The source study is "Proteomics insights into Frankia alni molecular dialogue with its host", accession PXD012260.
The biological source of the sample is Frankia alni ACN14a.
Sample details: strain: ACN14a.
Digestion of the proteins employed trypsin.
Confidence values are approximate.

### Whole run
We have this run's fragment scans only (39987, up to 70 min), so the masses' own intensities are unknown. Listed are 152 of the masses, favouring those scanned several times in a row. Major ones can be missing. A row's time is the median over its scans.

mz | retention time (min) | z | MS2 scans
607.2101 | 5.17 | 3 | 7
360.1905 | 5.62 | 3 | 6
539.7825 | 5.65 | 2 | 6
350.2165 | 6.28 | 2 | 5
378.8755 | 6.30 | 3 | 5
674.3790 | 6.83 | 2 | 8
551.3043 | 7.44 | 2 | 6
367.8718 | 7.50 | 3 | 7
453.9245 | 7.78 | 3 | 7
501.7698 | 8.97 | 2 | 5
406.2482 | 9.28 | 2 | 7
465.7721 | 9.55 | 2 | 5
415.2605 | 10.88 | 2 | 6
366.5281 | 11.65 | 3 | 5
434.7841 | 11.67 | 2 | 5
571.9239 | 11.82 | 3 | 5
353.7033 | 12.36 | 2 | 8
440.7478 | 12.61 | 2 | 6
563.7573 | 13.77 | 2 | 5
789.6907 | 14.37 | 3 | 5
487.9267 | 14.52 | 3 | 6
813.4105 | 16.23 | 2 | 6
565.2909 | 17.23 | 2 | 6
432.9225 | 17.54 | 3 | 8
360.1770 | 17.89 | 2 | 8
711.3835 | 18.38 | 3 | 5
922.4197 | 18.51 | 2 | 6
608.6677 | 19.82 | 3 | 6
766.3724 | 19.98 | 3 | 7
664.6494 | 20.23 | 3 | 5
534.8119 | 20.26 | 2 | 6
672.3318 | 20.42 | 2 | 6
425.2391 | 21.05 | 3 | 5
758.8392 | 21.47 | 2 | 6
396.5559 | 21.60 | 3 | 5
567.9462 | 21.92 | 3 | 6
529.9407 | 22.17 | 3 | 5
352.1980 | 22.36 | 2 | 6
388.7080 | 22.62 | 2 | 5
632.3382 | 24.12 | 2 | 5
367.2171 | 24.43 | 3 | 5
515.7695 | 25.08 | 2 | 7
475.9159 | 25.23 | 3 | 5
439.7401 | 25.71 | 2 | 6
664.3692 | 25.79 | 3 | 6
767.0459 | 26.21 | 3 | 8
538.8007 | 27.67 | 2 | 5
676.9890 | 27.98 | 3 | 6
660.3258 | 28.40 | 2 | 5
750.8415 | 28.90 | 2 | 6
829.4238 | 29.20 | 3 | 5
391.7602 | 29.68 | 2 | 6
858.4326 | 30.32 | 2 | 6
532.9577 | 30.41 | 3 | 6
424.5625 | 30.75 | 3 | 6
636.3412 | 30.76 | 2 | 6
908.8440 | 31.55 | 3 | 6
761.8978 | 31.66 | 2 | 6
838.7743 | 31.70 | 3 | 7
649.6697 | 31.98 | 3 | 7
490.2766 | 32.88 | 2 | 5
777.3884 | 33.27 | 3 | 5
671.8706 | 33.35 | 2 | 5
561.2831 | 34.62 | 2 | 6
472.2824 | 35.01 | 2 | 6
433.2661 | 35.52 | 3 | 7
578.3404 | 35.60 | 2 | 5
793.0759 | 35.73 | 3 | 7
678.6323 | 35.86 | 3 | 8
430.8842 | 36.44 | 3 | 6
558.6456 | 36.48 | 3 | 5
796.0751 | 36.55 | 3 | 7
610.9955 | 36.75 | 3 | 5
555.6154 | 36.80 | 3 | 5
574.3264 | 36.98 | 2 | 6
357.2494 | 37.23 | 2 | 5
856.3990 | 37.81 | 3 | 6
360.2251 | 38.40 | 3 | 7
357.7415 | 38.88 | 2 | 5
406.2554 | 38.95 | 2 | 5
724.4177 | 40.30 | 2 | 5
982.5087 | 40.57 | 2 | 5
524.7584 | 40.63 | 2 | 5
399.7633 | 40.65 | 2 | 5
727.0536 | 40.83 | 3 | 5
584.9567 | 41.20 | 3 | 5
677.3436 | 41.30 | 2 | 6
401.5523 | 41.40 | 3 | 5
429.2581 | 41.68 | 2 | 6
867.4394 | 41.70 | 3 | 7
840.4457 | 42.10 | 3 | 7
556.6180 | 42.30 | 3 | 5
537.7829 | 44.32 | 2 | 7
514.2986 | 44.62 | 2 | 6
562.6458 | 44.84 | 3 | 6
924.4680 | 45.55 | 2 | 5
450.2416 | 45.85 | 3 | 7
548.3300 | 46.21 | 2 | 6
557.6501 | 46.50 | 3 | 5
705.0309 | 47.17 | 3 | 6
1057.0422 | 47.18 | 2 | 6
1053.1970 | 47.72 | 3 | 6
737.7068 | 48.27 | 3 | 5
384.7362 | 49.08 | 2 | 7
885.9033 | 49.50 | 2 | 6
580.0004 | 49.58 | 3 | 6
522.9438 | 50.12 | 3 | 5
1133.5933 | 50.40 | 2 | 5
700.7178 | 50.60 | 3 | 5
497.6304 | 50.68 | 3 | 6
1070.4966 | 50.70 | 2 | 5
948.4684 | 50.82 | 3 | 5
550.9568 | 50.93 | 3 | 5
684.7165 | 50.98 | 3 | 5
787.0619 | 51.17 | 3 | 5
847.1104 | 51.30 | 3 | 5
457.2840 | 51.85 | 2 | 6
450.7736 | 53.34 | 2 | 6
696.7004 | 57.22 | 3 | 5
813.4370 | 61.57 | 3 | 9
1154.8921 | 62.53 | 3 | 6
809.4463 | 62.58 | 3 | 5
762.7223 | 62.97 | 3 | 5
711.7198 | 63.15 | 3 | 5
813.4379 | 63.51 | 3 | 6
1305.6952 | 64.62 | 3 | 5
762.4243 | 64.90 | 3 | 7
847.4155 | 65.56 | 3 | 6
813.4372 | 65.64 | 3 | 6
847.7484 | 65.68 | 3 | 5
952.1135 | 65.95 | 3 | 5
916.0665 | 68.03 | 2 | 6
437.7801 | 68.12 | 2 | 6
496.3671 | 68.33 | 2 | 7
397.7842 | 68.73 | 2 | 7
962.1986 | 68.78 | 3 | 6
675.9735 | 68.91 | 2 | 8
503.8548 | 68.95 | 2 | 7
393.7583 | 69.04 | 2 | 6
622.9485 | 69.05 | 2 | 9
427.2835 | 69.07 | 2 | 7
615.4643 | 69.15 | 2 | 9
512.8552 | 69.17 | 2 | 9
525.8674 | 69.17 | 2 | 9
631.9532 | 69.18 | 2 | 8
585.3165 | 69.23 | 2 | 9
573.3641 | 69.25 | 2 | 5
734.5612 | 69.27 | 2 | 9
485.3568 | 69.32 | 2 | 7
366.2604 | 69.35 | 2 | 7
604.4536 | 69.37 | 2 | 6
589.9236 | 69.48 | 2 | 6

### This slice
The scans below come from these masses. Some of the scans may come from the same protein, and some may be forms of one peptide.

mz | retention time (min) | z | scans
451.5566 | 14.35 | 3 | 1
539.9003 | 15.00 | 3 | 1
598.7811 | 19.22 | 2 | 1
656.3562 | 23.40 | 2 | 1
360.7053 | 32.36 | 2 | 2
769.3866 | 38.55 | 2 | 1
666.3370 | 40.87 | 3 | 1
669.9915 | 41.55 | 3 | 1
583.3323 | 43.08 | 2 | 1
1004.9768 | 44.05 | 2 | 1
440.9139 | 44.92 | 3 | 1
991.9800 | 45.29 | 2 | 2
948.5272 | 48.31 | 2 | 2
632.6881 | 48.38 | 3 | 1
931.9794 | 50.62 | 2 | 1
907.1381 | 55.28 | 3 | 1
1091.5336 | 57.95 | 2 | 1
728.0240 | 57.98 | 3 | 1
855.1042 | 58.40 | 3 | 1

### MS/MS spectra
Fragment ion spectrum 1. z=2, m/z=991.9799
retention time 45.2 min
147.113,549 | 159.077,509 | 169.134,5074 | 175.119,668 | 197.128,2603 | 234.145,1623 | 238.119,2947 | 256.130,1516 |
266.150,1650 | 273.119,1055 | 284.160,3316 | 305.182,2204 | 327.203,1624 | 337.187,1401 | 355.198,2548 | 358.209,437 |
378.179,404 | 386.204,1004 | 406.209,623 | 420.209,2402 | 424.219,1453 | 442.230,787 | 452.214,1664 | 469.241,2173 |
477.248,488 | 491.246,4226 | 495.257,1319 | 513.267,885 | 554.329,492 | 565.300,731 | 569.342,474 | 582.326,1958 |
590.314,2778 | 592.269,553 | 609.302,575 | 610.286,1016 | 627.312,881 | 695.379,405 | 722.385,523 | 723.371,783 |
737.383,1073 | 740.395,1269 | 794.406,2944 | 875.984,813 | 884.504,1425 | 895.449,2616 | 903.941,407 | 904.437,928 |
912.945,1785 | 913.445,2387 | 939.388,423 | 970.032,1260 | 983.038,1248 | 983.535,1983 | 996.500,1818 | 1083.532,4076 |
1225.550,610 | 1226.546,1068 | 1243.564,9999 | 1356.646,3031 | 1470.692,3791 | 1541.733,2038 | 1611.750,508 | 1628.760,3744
Suggested sequence: ASPVSANIC(cam)STTGFVADASK, 0.99
Source protein: Amino acid ABC transporter (FRAAL3532, Q0RJY5)
Labelled peaks: y1 = 147.113; y2 = 234.145; y3 = 305.182; y4 = 420.209; y5 = 491.246; y6 = 590.314; y7 = 737.383; y8 = 794.406; y9 = 895.449; y10 = 996.500; y11 = 1083.532; y12 = 1243.564; y13 = 1356.646; y14 = 1470.692; y15 = 1541.733; y16 = 1628.760; y18 2+ = 912.945; b2 = 159.077; b3 = 256.130; b4 = 355.198; b5 = 442.230; b6 = 513.267; b7 = 627.312; b8 = 740.395; y12-H2O = 1225.550; y12-NH3 = 1226.546; y18-H2O 2+ = 903.941; y18-NH3 2+ = 904.437; b3-H2O = 238.119; b4-H2O = 337.187; b5-H2O = 424.219; b6-H2O = 495.257; b7-H2O = 609.302; b7-NH3 = 610.286; b8-H2O = 722.385; b8-NH3 = 723.371; a4 = 327.203; internal-PV-CO = 169.134; internal-PV = 197.128; internal-SPV-H2O = 266.150; internal-SAN = 273.119; internal-SPV = 284.160; internal-SANI = 386.204; internal-PVSAN = 469.241; internal-PVSANI = 582.326; y18 2+ 13C = 913.445

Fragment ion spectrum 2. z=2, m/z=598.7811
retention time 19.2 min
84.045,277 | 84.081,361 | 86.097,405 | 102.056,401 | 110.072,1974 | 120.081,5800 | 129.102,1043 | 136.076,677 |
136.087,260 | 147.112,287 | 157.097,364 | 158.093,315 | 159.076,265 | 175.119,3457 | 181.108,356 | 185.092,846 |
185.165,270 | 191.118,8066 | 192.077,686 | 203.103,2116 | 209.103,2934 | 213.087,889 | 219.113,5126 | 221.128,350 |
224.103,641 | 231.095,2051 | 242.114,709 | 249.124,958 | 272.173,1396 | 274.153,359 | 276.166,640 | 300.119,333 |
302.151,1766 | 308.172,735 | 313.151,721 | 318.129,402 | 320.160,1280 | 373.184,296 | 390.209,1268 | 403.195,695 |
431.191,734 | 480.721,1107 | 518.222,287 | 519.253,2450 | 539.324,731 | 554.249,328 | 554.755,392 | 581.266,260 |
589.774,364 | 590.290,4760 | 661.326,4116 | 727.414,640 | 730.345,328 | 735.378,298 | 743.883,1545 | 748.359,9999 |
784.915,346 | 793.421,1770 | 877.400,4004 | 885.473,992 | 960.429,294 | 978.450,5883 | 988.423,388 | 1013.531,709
Suggested sequence: AFTESAAENTR, 0.99
Source protein: Anthranilate synthase component I (trpE, Q0RGU4)
Labelled peaks: y1 = 175.119; y2 = 276.166; y3 = 390.209; y4 = 519.253; y5 = 590.290; y6 = 661.326; y7 = 748.359; y8 = 877.400; y9 = 978.450; b2 = 219.113; b3 = 320.160; y1-NH3 = 158.093; y3-NH3 = 373.184; y7-H2O = 730.345; y9-H2O 2+ = 480.721; b3-H2O = 302.151; b4-H2O = 431.191; b5-H2O = 518.222; a2 = 191.118; precursor-H2O 2+ = 589.774; internal-SA = 159.076; internal-TE-CO = 203.103; internal-TE-H2O = 213.087; internal-FT-CO = 221.128; internal-TE = 231.095; internal-FT = 249.124; internal-TES-H2O = 300.119; internal-TES = 318.129; Imm-E-H2O = 84.045; Imm-E = 102.056; Imm-F = 120.081

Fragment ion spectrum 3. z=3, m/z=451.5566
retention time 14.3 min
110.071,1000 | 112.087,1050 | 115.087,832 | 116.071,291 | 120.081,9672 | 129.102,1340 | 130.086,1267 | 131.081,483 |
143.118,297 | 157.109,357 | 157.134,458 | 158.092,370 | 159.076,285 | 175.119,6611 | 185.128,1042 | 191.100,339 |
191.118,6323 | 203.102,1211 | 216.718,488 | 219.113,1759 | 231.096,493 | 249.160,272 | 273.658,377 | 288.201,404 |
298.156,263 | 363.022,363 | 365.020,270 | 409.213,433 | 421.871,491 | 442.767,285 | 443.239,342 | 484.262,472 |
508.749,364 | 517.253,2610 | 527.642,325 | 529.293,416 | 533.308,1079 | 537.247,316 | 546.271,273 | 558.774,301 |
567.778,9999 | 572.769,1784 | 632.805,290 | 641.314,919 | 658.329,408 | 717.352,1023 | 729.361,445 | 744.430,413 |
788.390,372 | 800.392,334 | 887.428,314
Suggested sequence: AFTESAAENTRR, 0.99
Source protein: Anthranilate synthase component I (trpE, Q0RGU4)
Labelled peaks: y1 = 175.119; y4 2+ = 273.658; y7 2+ = 409.213; y9 2+ = 517.253; y10 2+ = 567.778; y11 2+ = 641.314; b2 = 219.113; y1-H2O = 157.109; y1-NH3 = 158.092; y4-NH3 = 529.293; y5-NH3 = 658.329; y6-NH3 = 729.361; y7-NH3 = 800.392; y8-NH3 = 887.428; y9-NH3 2+ = 508.749; y10-H2O 2+ = 558.774; y11-NH3 2+ = 632.805; a2 = 191.118; internal-SA-CO = 131.081; internal-SA = 159.076; internal-TE-CO = 203.102; internal-TE = 231.096; Imm-R-NH3 = 112.087; Imm-F = 120.081

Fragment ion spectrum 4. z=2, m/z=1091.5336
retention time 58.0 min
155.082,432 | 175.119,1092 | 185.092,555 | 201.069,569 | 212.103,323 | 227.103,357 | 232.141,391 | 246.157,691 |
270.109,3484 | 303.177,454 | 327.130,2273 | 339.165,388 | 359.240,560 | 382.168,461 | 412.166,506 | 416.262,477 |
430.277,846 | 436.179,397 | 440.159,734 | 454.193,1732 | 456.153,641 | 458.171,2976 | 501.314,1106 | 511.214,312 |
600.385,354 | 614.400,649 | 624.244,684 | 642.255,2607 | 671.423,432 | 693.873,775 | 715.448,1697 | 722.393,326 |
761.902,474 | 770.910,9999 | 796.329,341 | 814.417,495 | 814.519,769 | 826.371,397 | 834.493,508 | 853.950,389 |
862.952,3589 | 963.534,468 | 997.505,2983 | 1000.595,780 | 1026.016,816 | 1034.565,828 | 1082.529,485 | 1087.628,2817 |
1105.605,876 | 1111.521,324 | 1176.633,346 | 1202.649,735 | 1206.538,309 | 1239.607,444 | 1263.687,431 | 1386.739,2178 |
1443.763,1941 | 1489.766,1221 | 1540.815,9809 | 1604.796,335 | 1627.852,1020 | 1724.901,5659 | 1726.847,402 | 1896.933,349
Suggested sequence: MGPGDPSPGPSDSWVTLAALAR, 0.99
Source protein: Monooxygenase (FRAAL4802, Q0RGE4)
Labelled peaks: y1 = 175.119; y2 = 246.157; y3 = 359.240; y4 = 430.277; y5 = 501.314; y6 = 614.400; y7 = 715.448; y8 = 814.519; y9 = 1000.595; y10 = 1087.628; y11 = 1202.649; y13 = 1386.739; y13 2+ = 693.873; y14 = 1443.763; y15 = 1540.815; y15 2+ = 770.910; y16 = 1627.852; y17 = 1724.901; y17 2+ = 862.952; y19 = 1896.933; y20 2+ = 997.505; y21 2+ = 1026.016; b5 = 458.171; b7 = 642.255; b9 = 796.329; y15-H2O 2+ = 761.902; y17-H2O 2+ = 853.950; b5-H2O = 440.159; b7-H2O = 624.244; precursor-H2O 2+ = 1082.529; internal-GP = 155.082; internal-PS = 185.092; internal-GPG = 212.103; internal-PGD = 270.109; internal-GPGD = 327.130; internal-PSPG = 339.165; internal-PGDPS = 454.193

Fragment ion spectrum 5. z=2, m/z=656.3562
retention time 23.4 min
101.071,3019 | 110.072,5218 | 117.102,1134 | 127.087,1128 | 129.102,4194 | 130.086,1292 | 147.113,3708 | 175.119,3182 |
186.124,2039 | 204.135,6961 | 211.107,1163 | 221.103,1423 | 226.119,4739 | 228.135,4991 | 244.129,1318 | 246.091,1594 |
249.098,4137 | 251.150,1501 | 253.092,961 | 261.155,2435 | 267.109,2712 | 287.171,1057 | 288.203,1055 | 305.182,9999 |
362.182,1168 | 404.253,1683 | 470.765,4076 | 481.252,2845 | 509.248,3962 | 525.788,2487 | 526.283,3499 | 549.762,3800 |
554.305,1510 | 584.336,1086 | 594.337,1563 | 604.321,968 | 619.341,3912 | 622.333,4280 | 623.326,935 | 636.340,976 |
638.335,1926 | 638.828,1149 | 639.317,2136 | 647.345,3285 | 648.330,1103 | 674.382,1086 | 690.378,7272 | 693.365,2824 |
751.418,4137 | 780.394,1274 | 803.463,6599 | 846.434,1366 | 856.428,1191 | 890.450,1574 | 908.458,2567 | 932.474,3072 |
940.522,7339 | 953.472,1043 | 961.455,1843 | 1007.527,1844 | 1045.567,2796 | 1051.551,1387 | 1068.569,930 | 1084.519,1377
Suggested sequence: GSVQHLASQVTGK, 0.99
Source protein: Anthranilate synthase component I (trpE, Q0RGU4)
Labelled peaks: y1 = 147.113; y2 = 204.135; y3 = 305.182; y4 = 404.253; y6 = 619.341; y7 = 690.378; y8 = 803.463; y9 = 940.522; y9 2+ = 470.765; b3 = 244.129; b5 = 509.248; b6 = 622.333; b7 = 693.365; b8 = 780.394; b9 = 908.458; b10 = 1007.527; y1-H2O = 129.102; y1-NH3 = 130.086; y2-H2O = 186.124; y3-H2O = 287.171; y10-NH3 = 1051.551; y10-H2O 2+ = 525.788; y10-NH3 2+ = 526.283; b3-H2O = 226.119; b6-H2O = 604.321; b9-H2O = 890.450; a5 = 481.252; a6 = 594.337; precursor-H2O 2+ = 647.345; internal-VQ = 228.135; internal-HL = 251.150; Imm-Q = 101.071; Imm-H = 110.072

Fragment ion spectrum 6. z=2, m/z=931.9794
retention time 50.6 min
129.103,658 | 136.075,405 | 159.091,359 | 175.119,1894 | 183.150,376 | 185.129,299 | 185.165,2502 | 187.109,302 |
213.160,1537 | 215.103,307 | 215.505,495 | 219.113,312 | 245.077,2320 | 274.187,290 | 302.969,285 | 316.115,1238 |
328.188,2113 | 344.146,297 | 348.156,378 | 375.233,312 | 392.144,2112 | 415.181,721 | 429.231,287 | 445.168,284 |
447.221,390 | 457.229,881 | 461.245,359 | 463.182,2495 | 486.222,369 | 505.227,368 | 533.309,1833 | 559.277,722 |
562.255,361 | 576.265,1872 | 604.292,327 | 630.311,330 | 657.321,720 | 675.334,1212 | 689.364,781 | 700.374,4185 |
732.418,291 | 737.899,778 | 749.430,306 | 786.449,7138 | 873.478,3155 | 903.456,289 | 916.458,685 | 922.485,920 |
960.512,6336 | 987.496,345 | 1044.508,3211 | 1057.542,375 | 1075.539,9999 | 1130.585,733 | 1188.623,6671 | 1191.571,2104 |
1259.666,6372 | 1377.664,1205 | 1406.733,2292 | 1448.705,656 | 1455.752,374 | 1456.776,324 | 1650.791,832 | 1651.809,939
Suggested sequence: LVDEFAIDSSPGVGTTVR, 0.99
Source protein: Serine/threonine-protein kinase (Switch protein/serine kinase) (Anti-sigma B factor rsbT) (FRAAL1277, Q0RR83)
Labelled peaks: y1 = 175.119; y2 = 274.187; y3 = 375.233; y5 = 533.309; y8 = 786.449; y9 = 873.478; y10 = 960.512; y11 = 1075.539; y12 = 1188.623; y13 = 1259.666; y14 = 1406.733; y16 = 1650.791; b2 = 213.160; b3 = 328.188; b4 = 457.229; b5 = 604.292; b6 = 675.334; b8 = 903.456; y11-H2O = 1057.542; b6-H2O = 657.321; a2 = 185.165; internal-AI = 185.129; internal-VD-CO = 187.109; internal-VD = 215.103; internal-FA = 219.113; internal-DE = 245.077; internal-VDE = 344.146; internal-EFA = 348.156; internal-DEF = 392.144; internal-FAID = 447.221; internal-DEFA = 463.182

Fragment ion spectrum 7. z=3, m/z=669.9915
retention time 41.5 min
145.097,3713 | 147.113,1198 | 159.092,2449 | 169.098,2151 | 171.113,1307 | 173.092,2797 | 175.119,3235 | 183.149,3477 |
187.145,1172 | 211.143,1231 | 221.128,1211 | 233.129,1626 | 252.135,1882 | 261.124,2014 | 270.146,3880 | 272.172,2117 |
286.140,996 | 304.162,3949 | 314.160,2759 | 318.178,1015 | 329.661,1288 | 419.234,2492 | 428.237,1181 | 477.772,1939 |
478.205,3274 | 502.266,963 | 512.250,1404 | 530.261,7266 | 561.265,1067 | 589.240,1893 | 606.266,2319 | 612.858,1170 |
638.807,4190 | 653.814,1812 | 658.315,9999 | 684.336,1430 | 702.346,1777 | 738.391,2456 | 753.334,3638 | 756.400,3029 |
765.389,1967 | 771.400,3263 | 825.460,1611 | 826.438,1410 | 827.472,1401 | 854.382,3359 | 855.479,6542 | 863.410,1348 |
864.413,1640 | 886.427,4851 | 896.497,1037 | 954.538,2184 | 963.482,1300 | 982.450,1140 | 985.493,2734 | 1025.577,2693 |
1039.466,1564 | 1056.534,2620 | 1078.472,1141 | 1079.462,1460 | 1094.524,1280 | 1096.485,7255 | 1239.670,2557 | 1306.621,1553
Suggested sequence: TAPATPYPIGGGATFQC(cam)NGK, 0.99
Source protein: Amino acid ABC transporter (FRAAL3532, Q0RJY5)
Labelled peaks: y1 = 147.113; y3 = 318.178; y4 = 478.205; y5 = 606.266; y6 = 753.334; y7 = 854.382; y10 = 1039.466; y11 = 1096.485; y13 = 1306.621; y13 2+ = 653.814; b2 = 173.092; b3 = 270.146; b7 = 702.346; y5-NH3 = 589.240; y11-H2O = 1078.472; y11-NH3 = 1079.462; b3-H2O = 252.135; b7-H2O = 684.336; a2 = 145.097; internal-PATPY = 530.261

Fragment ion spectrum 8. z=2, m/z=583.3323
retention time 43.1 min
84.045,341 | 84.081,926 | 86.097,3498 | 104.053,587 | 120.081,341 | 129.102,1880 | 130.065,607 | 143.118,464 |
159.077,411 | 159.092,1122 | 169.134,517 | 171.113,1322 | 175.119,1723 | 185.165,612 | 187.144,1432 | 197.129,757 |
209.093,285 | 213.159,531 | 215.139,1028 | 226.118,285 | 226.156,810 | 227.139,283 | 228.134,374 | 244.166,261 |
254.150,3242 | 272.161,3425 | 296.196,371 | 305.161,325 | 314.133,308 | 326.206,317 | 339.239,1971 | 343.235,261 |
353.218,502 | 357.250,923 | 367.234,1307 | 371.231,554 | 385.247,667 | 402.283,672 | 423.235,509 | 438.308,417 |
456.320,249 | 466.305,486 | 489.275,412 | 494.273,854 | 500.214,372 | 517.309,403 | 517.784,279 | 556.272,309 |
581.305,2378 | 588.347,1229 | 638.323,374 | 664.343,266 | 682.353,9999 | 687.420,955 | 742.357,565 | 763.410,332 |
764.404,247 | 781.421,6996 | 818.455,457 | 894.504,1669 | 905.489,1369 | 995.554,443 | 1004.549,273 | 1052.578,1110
Suggested sequence: LGTLVTSATFR, 0.99
Source protein: Monooxygenase (FRAAL4802, Q0RGE4)
Labelled peaks: y1 = 175.119; y3 = 423.235; y4 = 494.273; y5 = 581.305; y6 = 682.353; y7 = 781.421; y8 = 894.504; y9 = 995.554; y10 = 1052.578; b2 = 171.113; b3 = 272.161; b4 = 385.247; y2-NH3 = 305.161; y6-H2O = 664.343; y7-H2O = 763.410; y9-H2O 2+ = 489.275; y10-H2O 2+ = 517.784; b3-H2O = 254.150; b4-H2O = 367.234; b5-H2O = 466.305; a2 = 143.118; a3 = 244.166; a4 = 357.250; internal-GT = 159.077; internal-LV-CO = 185.165; internal-TL-CO = 187.144; internal-TL-H2O = 197.129; internal-LV = 213.159; internal-TL = 215.139; internal-GTLV = 371.231; Imm-L/I = 86.097; Imm-F = 120.081

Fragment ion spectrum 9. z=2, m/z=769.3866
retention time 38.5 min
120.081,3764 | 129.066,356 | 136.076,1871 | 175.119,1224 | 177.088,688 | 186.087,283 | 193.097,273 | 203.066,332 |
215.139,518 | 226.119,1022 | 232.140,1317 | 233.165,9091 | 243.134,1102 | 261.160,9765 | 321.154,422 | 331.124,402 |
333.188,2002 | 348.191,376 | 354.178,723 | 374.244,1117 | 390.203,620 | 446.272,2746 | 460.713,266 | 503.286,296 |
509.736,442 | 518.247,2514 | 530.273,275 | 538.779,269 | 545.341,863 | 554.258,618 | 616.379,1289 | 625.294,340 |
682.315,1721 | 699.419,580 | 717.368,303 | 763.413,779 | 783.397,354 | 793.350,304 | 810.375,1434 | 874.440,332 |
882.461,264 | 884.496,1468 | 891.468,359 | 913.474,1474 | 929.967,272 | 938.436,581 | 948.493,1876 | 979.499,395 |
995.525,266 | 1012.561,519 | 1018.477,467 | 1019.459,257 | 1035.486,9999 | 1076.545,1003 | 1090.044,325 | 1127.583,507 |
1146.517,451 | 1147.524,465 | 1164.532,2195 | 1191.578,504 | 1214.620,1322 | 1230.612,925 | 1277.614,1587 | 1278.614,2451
Suggested sequence: IFIEPQQGASYER, 0.99
Source protein: Monooxygenase (FRAAL4802, Q0RGE4)
Labelled peaks: y1 = 175.119; y4 = 554.258; y5 = 625.294; y6 = 682.315; y7 = 810.375; y8 = 938.436; y9 = 1035.486; y9 2+ = 518.247; y10 = 1164.532; y11 = 1277.614; b2 = 261.160; b3 = 374.244; b4 = 503.286; b8 = 913.474; y7-NH3 = 793.350; y8-H2O 2+ = 460.713; y9-NH3 2+ = 509.736; y10-H2O = 1146.517; a2 = 233.165; internal-GA = 129.066; internal-QG = 186.087; internal-IE-CO = 215.139; internal-PQ = 226.119; internal-IE = 243.134; internal-PQQ = 354.178; internal-FIE = 390.203; Imm-F = 120.081; Imm-Y = 136.076; y10-H2O 13C = 1147.524; y11 13C = 1278.614

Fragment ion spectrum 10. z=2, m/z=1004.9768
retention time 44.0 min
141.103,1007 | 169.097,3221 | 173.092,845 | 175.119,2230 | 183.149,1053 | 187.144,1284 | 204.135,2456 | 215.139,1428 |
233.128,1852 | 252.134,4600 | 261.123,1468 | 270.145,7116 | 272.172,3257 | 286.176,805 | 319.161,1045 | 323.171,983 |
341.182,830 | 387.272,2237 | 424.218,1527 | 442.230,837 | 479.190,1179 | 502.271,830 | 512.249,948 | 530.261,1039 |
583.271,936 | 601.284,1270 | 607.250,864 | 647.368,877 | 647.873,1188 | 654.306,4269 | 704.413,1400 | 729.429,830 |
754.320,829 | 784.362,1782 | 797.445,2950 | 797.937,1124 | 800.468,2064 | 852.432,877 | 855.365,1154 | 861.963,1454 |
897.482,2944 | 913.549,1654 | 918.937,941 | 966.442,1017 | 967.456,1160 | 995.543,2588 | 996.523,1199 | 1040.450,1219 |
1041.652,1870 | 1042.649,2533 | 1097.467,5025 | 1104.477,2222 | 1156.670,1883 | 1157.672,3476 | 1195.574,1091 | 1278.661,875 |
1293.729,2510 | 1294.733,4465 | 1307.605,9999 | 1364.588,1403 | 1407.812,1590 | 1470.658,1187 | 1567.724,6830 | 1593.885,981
Relative to scan 7, the neutral mass is about 0.99 Da heavier. Recurring here: scan 7's b2 and b3. Shifted by that mass: that scan's y3 to 319.161, y4 to 479.190, y5 to 607.250, y6 to 754.320, y7 to 855.365.
Suggested sequence: TAPATPYPIGGGATFQC(cam)N(deam)GK, 0.99
Source protein: Amino acid ABC transporter (FRAAL3532, Q0RJY5)
Labelled peaks: y2 = 204.135; y3 = 319.161; y4 = 479.190; y5 = 607.250; y6 = 754.320; y7 = 855.365; y10 = 1040.450; y11 = 1097.467; y13 = 1307.605; y13 2+ = 654.306; y14 = 1470.658; y15 = 1567.724; y15 2+ = 784.362; y18 2+ = 918.937; b2 = 173.092; b3 = 270.145; b4 = 341.182; b5 = 442.230; b3-H2O = 252.134; b4-H2O = 323.171; b5-H2O = 424.218; internal-AP-CO = 141.103; internal-AP = 169.097; internal-PY-CO = 233.128; internal-PY = 261.123; internal-PATPY = 530.261

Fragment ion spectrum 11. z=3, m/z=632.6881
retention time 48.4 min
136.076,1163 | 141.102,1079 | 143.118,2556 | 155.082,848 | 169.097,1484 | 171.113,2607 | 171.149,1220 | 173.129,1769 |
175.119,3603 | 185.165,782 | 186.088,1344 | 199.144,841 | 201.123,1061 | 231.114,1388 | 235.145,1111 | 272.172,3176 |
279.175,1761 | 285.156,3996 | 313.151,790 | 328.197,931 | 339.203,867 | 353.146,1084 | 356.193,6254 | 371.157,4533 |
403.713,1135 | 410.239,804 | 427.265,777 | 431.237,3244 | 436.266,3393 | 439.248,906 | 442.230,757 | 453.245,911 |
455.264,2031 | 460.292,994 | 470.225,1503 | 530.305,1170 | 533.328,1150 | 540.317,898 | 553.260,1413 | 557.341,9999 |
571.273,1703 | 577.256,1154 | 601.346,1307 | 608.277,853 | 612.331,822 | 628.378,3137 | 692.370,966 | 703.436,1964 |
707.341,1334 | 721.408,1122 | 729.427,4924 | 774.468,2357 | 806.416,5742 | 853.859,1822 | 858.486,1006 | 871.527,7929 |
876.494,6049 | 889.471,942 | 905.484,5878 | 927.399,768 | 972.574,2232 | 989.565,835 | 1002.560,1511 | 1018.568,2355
Suggested sequence: AVNAVPGTDVTPAAVTTAIK, 0.90
Source protein: Amino acid ABC transporter (FRAAL3532, Q0RJY5)
Labelled peaks: y5 = 533.328; y7 = 703.436; y8 = 774.468; y9 = 871.527; y9 2+ = 436.266; y10 = 972.574; y15 2+ = 721.408; b2 = 171.113; b3 = 285.156; b4 = 356.193; b5 = 455.264; y9-H2O 2+ = 427.265; b8-H2O = 692.370; a2 = 143.118; a4 = 328.197; internal-PAAV = 339.203; internal-PGTD = 371.157; internal-PGTDV = 470.225; internal-PGTDVT = 571.273

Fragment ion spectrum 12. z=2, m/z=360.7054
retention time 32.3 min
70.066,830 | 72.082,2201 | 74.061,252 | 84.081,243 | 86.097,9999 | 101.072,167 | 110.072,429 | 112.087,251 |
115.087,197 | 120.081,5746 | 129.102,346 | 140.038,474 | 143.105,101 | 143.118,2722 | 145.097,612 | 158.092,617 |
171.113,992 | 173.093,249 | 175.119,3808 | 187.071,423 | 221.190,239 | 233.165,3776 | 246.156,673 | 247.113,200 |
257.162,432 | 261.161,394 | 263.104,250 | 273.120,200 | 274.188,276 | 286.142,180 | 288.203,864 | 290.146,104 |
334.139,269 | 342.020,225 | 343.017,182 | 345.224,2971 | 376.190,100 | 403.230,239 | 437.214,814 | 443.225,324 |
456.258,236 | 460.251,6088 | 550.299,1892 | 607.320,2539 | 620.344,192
Suggested sequence: no reliable match

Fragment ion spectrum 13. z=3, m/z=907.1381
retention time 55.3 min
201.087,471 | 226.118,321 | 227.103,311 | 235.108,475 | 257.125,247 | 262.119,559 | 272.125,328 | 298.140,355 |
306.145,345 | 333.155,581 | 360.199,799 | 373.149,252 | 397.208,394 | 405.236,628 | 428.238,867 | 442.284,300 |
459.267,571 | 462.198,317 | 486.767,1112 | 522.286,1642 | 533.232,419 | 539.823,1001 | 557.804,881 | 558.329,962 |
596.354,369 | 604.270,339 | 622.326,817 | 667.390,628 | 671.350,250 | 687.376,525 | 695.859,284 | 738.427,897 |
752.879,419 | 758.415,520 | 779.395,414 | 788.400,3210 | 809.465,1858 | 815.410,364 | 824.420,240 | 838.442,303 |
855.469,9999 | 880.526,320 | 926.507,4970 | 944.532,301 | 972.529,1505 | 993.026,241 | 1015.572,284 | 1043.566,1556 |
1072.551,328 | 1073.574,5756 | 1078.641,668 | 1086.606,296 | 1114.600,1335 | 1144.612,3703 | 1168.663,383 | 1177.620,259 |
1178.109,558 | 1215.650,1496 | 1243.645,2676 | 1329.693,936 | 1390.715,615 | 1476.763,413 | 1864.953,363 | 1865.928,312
Suggested sequence: RTPQLAAAYAAEFNAAFAPAEVVGQR, 0.99
Source protein: Monooxygenase (FRAAL4802, Q0RGE4)
Labelled peaks: y3 = 360.199; y4 = 459.267; y6 = 687.376; y7 = 758.415; y8 = 855.469; y8 2+ = 428.238; y9 = 926.507; y10 = 1073.574; y11 = 1144.612; y12 = 1215.650; y13 = 1329.693; y14 = 1476.763; b5 = 596.354; b6 = 667.390; b7 = 738.427; b8 = 809.465; b8 2+ = 405.236; b9 = 972.529; b9 2+ = 486.767; b10 = 1043.566; b10 2+ = 522.286; b11 = 1114.600; b11 2+ = 557.804; b12 = 1243.645; b12 2+ = 622.326; b13 = 1390.715; b13 2+ = 695.859; b14 2+ = 752.879; b15 2+ = 788.400; y8-NH3 = 838.442; b15-H2O 2+ = 779.395; b16-NH3 2+ = 815.410; a9 = 944.532; a10 = 1015.572; a11 = 1086.606; internal-AE = 201.087; internal-PQ = 226.118; internal-AY = 235.108; internal-NAA = 257.125; internal-FN = 262.119; internal-AAE = 272.125; internal-PAE = 298.140; internal-AAY = 306.145; internal-FNA = 333.155; internal-PAEV = 397.208; internal-AEFN = 462.198

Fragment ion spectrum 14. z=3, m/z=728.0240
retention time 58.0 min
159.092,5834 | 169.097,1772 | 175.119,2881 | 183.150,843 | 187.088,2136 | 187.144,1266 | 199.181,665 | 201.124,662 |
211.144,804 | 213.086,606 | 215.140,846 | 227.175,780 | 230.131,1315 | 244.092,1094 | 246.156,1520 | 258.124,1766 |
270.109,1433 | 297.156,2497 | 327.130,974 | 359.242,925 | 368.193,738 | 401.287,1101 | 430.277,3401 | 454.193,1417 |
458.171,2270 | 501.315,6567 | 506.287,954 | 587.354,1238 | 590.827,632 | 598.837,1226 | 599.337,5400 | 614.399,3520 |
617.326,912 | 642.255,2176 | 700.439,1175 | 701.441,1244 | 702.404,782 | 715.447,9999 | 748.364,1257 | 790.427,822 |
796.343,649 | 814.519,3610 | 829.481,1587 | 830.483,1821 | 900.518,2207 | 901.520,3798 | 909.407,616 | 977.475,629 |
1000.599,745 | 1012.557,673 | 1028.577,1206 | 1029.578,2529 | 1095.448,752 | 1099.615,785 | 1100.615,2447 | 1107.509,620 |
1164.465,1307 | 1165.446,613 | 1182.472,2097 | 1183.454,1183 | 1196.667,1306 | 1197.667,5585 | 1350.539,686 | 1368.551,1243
Same neutral mass as scan 4, at another charge and at about the same time. Shared peaks include that scan's y2, y3, y4, y5, y6, y7, y8 and y9.
Suggested sequence: MGPGDPSPGPSDSWVTLAALAR, 0.99
Source protein: Monooxygenase (FRAAL4802, Q0RGE4)
Labelled peaks: y1 = 175.119; y2 = 246.156; y3 = 359.242; y4 = 430.277; y5 = 501.315; y6 = 614.399; y7 = 715.447; y8 = 814.519; y9 = 1000.599; b5 = 458.171; b7 = 642.255; b9 = 796.343; b12 = 1095.448; b13 = 1182.472; b14 = 1368.551; b13-H2O = 1164.465; b14-H2O = 1350.539; a3 = 258.124; internal-TL-CO = 187.144; internal-VT = 201.124; internal-DP = 213.086; internal-TL = 215.140; internal-PGD = 270.109; internal-GPGD = 327.130; internal-PGDPS = 454.193; Imm-W = 159.092

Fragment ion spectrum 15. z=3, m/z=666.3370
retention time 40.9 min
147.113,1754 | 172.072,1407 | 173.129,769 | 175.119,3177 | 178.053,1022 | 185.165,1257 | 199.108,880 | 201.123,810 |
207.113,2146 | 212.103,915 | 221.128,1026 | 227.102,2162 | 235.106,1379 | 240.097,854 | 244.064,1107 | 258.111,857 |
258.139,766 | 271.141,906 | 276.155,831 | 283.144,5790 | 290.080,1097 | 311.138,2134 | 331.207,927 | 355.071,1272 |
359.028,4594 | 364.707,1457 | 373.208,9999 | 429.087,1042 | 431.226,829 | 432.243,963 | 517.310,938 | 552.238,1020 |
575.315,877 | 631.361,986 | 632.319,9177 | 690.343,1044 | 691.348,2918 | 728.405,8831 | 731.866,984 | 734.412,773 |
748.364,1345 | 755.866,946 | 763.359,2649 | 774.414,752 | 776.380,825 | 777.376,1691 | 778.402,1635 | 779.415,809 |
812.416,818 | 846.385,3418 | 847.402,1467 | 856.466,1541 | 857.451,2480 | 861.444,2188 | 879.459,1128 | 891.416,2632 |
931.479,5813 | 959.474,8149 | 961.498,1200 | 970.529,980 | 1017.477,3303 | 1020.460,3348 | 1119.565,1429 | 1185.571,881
Suggested sequence: IGHDELLTVC(cam)EPNSVGVR isolated at M+2, 0.99
Source protein: Anthranilate synthase component I (trpE, Q0RGU4)
Labelled peaks: y1 = 175.119; y3 = 331.207; y5 = 517.310; y6 = 631.361; y7 = 728.405; y7 2+ = 364.707; y8 = 857.451; y9 = 1017.477; b4 2+ = 212.103; b5 = 552.238; b7 = 778.402; b8 = 879.459; b8-H2O = 861.444; b8-H2O 2+ = 431.226

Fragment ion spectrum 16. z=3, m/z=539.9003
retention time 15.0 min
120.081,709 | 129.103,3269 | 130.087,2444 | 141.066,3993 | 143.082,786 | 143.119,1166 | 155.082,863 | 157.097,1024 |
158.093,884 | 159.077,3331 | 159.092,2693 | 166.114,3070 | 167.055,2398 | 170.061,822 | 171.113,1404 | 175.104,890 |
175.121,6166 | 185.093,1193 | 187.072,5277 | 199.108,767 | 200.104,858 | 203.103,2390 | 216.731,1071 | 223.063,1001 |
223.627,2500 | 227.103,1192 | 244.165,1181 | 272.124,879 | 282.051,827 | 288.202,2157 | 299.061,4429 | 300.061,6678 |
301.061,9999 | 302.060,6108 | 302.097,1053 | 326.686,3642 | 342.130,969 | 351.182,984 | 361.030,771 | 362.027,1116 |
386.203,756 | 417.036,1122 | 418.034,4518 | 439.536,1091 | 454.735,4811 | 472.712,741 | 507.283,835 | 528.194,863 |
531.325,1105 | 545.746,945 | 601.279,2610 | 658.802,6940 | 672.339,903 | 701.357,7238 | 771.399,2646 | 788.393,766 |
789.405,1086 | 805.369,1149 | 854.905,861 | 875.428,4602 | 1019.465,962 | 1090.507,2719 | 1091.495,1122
Suggested sequence: ADDPEADDEEVERK, 0.90
Source protein: DNA-binding protein (FRAAL0518, Q0RTA8)
Labelled peaks: y4 = 531.325; y6 = 789.405; y8 = 1019.465; y9 = 1090.507; y11 2+ = 658.802; y11 3+ = 439.536; b2 = 187.072; b3 = 302.097; b5 = 528.194; y1-H2O = 129.103; y1-NH3 = 130.087; y6-H2O = 771.399; y6-H2O 2+ = 386.203; a2 = 159.077; internal-DPE = 342.130

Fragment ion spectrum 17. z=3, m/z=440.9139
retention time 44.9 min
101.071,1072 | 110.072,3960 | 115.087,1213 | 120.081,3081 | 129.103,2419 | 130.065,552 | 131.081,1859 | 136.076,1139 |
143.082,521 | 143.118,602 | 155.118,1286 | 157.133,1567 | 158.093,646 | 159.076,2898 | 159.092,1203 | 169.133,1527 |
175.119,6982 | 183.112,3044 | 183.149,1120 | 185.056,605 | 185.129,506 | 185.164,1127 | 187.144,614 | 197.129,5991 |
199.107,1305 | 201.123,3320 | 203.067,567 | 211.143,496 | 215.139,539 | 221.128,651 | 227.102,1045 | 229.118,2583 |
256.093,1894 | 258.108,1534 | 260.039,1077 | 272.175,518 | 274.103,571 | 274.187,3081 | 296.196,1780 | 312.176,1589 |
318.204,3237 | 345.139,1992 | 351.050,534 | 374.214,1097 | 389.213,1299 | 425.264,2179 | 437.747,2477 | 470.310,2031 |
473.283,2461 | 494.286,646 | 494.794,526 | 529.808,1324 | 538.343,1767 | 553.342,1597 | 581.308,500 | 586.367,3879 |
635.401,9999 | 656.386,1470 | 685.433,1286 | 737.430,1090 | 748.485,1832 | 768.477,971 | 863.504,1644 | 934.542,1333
Suggested sequence: LDSAADLPLLHR, 0.99
Source protein: Biotin carboxylase (FRAAL4685, Q0RGQ9)
Labelled peaks: y1 = 175.119; y2 = 312.176; y3 = 425.264; y4 = 538.343; y5 = 635.401; y5 2+ = 318.204; y6 = 748.485; y7 = 863.504; y8 = 934.542; b2 = 229.118; y1-NH3 = 158.093; y9-H2O 2+ = 494.286; a2 = 201.123; internal-DSA-H2O = 256.093; internal-AAD = 258.108; internal-DSA = 274.103; internal-DSAA = 345.139; Imm-H = 110.072

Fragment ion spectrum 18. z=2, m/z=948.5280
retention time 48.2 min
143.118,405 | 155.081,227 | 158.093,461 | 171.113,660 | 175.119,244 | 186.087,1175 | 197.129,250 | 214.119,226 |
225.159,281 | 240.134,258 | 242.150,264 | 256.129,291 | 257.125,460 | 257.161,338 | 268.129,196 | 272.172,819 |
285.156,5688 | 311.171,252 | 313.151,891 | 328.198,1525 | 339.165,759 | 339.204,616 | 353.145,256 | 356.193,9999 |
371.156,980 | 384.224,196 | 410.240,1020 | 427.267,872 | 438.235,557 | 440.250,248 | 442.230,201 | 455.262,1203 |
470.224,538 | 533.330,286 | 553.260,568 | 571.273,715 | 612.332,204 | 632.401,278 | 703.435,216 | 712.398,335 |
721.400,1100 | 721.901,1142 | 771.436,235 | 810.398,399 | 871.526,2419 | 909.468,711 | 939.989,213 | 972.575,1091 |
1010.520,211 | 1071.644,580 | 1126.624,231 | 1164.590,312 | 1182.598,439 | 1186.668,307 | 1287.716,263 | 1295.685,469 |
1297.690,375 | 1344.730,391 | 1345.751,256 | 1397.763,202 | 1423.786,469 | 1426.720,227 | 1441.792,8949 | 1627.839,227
Same neutral mass as scan 11, in a different charge state and at about the same time. Shared peaks include scan 11's b3, b4, b5, y5, y7, y9, y10 and y15 2+.
Suggested sequence: AVNAVPGTDVTPAAVTTAIK, 0.99
Source protein: Amino acid ABC transporter (FRAAL3532, Q0RJY5)
Labelled peaks: y5 = 533.330; y6 = 632.401; y7 = 703.435; y9 = 871.526; y10 = 972.575; y11 = 1071.644; y12 = 1186.668; y13 = 1287.716; y14 = 1344.730; y15 = 1441.792; y15 2+ = 721.400; b2 = 171.113; b3 = 285.156; b4 = 356.193; b5 = 455.262; y15-H2O = 1423.786; y15-H2O 2+ = 712.398; b3-NH3 = 268.129; b4-NH3 = 339.165; b5-NH3 = 438.235; a2 = 143.118; a3 = 257.161; a4 = 328.198; a5 = 427.267; internal-PG = 155.081; internal-NA-CO = 158.093; internal-NA = 186.087; internal-VP = 197.129; internal-VN = 214.119; internal-PAA = 240.134; internal-AAV = 242.150; internal-PGT = 256.129; internal-PAAV = 339.204; internal-PGTD = 371.156; internal-VNAV = 384.224; internal-PAAVT = 440.250; internal-PGTDV = 470.224; internal-PGTDVT = 571.273; y15 2+ 13C = 721.901

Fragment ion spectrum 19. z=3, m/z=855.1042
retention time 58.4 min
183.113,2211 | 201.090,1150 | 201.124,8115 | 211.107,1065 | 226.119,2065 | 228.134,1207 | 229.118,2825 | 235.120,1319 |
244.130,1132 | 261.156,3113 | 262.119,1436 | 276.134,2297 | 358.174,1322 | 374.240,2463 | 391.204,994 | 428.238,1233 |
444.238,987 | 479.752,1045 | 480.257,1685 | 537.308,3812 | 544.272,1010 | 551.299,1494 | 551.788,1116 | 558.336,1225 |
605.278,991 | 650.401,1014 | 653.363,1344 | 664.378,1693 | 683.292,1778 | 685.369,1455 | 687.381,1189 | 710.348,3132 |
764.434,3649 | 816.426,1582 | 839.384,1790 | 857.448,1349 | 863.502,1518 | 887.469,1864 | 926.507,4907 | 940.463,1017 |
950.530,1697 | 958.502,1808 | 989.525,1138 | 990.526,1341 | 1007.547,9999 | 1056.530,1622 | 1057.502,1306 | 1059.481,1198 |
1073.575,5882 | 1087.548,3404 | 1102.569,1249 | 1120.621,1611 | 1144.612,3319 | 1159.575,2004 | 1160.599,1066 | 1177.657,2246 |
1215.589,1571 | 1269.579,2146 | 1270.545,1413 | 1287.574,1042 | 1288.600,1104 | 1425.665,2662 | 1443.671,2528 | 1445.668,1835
Against scan 13, the neutral mass is about 156.10 Da lighter. The peaks in common include scan 13's y6, y8 2+, y9, y10 and y11. Shifted by that mass: scan 13's b8 to 653.363 (b7 here), b9 to 816.426 (b8 here), b10 to 887.469 (b9 here), b11 to 958.502 (b10 here), b12 to 1087.548 (b11 here).
Suggested sequence: TPQLAAAYAAEFNAAFAPAEVVGQR, 0.90
Source protein: Monooxygenase (FRAAL4802, Q0RGE4)
Labelled peaks: y5 = 558.336; y6 = 687.381; y8 2+ = 428.238; y9 = 926.507; y10 = 1073.575; y11 = 1144.612; b7 = 653.363; b8 = 816.426; b9 = 887.469; b10 = 958.502; b11 = 1087.548
Probably co-isolated: EVFQTPHWFDVGIGSVNLYLNK (3+), giving b2 = 229.118; y2 = 261.156; y3 = 374.240; y4 = 537.308; y6 = 764.434; y7 = 863.502; y8 = 950.530; y9 = 1007.547; y11 = 1177.657; b10 = 1287.574; b12 = 1443.671

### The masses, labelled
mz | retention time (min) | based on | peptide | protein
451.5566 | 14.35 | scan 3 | AFTESAAENTRR | trpE
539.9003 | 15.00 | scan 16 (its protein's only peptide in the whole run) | ADDPEADDEEVERK | DNA-binding protein (Q0RTA8) (rests on one peptide)
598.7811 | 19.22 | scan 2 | AFTESAAENTR | trpE
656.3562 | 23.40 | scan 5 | GSVQHLASQVTGK | trpE
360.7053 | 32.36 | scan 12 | unassigned | -
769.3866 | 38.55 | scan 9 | IFIEPQQGASYER | Monooxygenase (Q0RGE4)
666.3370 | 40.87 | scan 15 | IGHDELLTVC(cam)EPNSVGVR isolated at M+2 | trpE
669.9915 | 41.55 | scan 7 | TAPATPYPIGGGATFQC(cam)NGK | Amino acid ABC transporter (Q0RJY5)
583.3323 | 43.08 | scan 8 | LGTLVTSATFR | Monooxygenase (Q0RGE4)
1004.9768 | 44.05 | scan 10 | TAPATPYPIGGGATFQC(cam)N(deam)GK | Amino acid ABC transporter (Q0RJY5)
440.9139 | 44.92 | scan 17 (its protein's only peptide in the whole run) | LDSAADLPLLHR | Biotin carboxylase (Q0RGQ9) (rests on one peptide)
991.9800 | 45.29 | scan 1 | ASPVSANIC(cam)STTGFVADASK | Amino acid ABC transporter (Q0RJY5)
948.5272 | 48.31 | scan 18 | AVNAVPGTDVTPAAVTTAIK | Amino acid ABC transporter (Q0RJY5)
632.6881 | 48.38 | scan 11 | AVNAVPGTDVTPAAVTTAIK | Amino acid ABC transporter (Q0RJY5)
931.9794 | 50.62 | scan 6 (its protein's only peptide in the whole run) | LVDEFAIDSSPGVGTTVR | Serine/threonine-protein kinase (Switch protein/serine kinase) (Anti-sigma B factor rsbT) (Q0RR83) (rests on one peptide)
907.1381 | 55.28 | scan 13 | RTPQLAAAYAAEFNAAFAPAEVVGQR | Monooxygenase (Q0RGE4)
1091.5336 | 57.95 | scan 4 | MGPGDPSPGPSDSWVTLAALAR | Monooxygenase (Q0RGE4)
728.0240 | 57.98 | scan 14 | MGPGDPSPGPSDSWVTLAALAR | Monooxygenase (Q0RGE4)
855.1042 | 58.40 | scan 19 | TPQLAAAYAAEFNAAFAPAEVVGQR | Monooxygenase (Q0RGE4)

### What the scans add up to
- Scans 1, 7, 10, 11 and 18: 3 peptides of Amino acid ABC transporter (FRAAL3532, Q0RJY5). These scans cover residues 354-413 of its 434 residues.
- Scans 2, 3, 5 and 15: 4 peptides of Anthranilate synthase component I (trpE, Q0RGU4). These scans cover residues 261-272, 292-309 and 318-330 of its 445 residues.
- Scans 4, 8, 9, 13, 14 and 19: 5 peptides of Monooxygenase (FRAAL4802, Q0RGE4). These scans cover residues 5-17, 42-63, 70-80 and 184-209 of its 311 residues.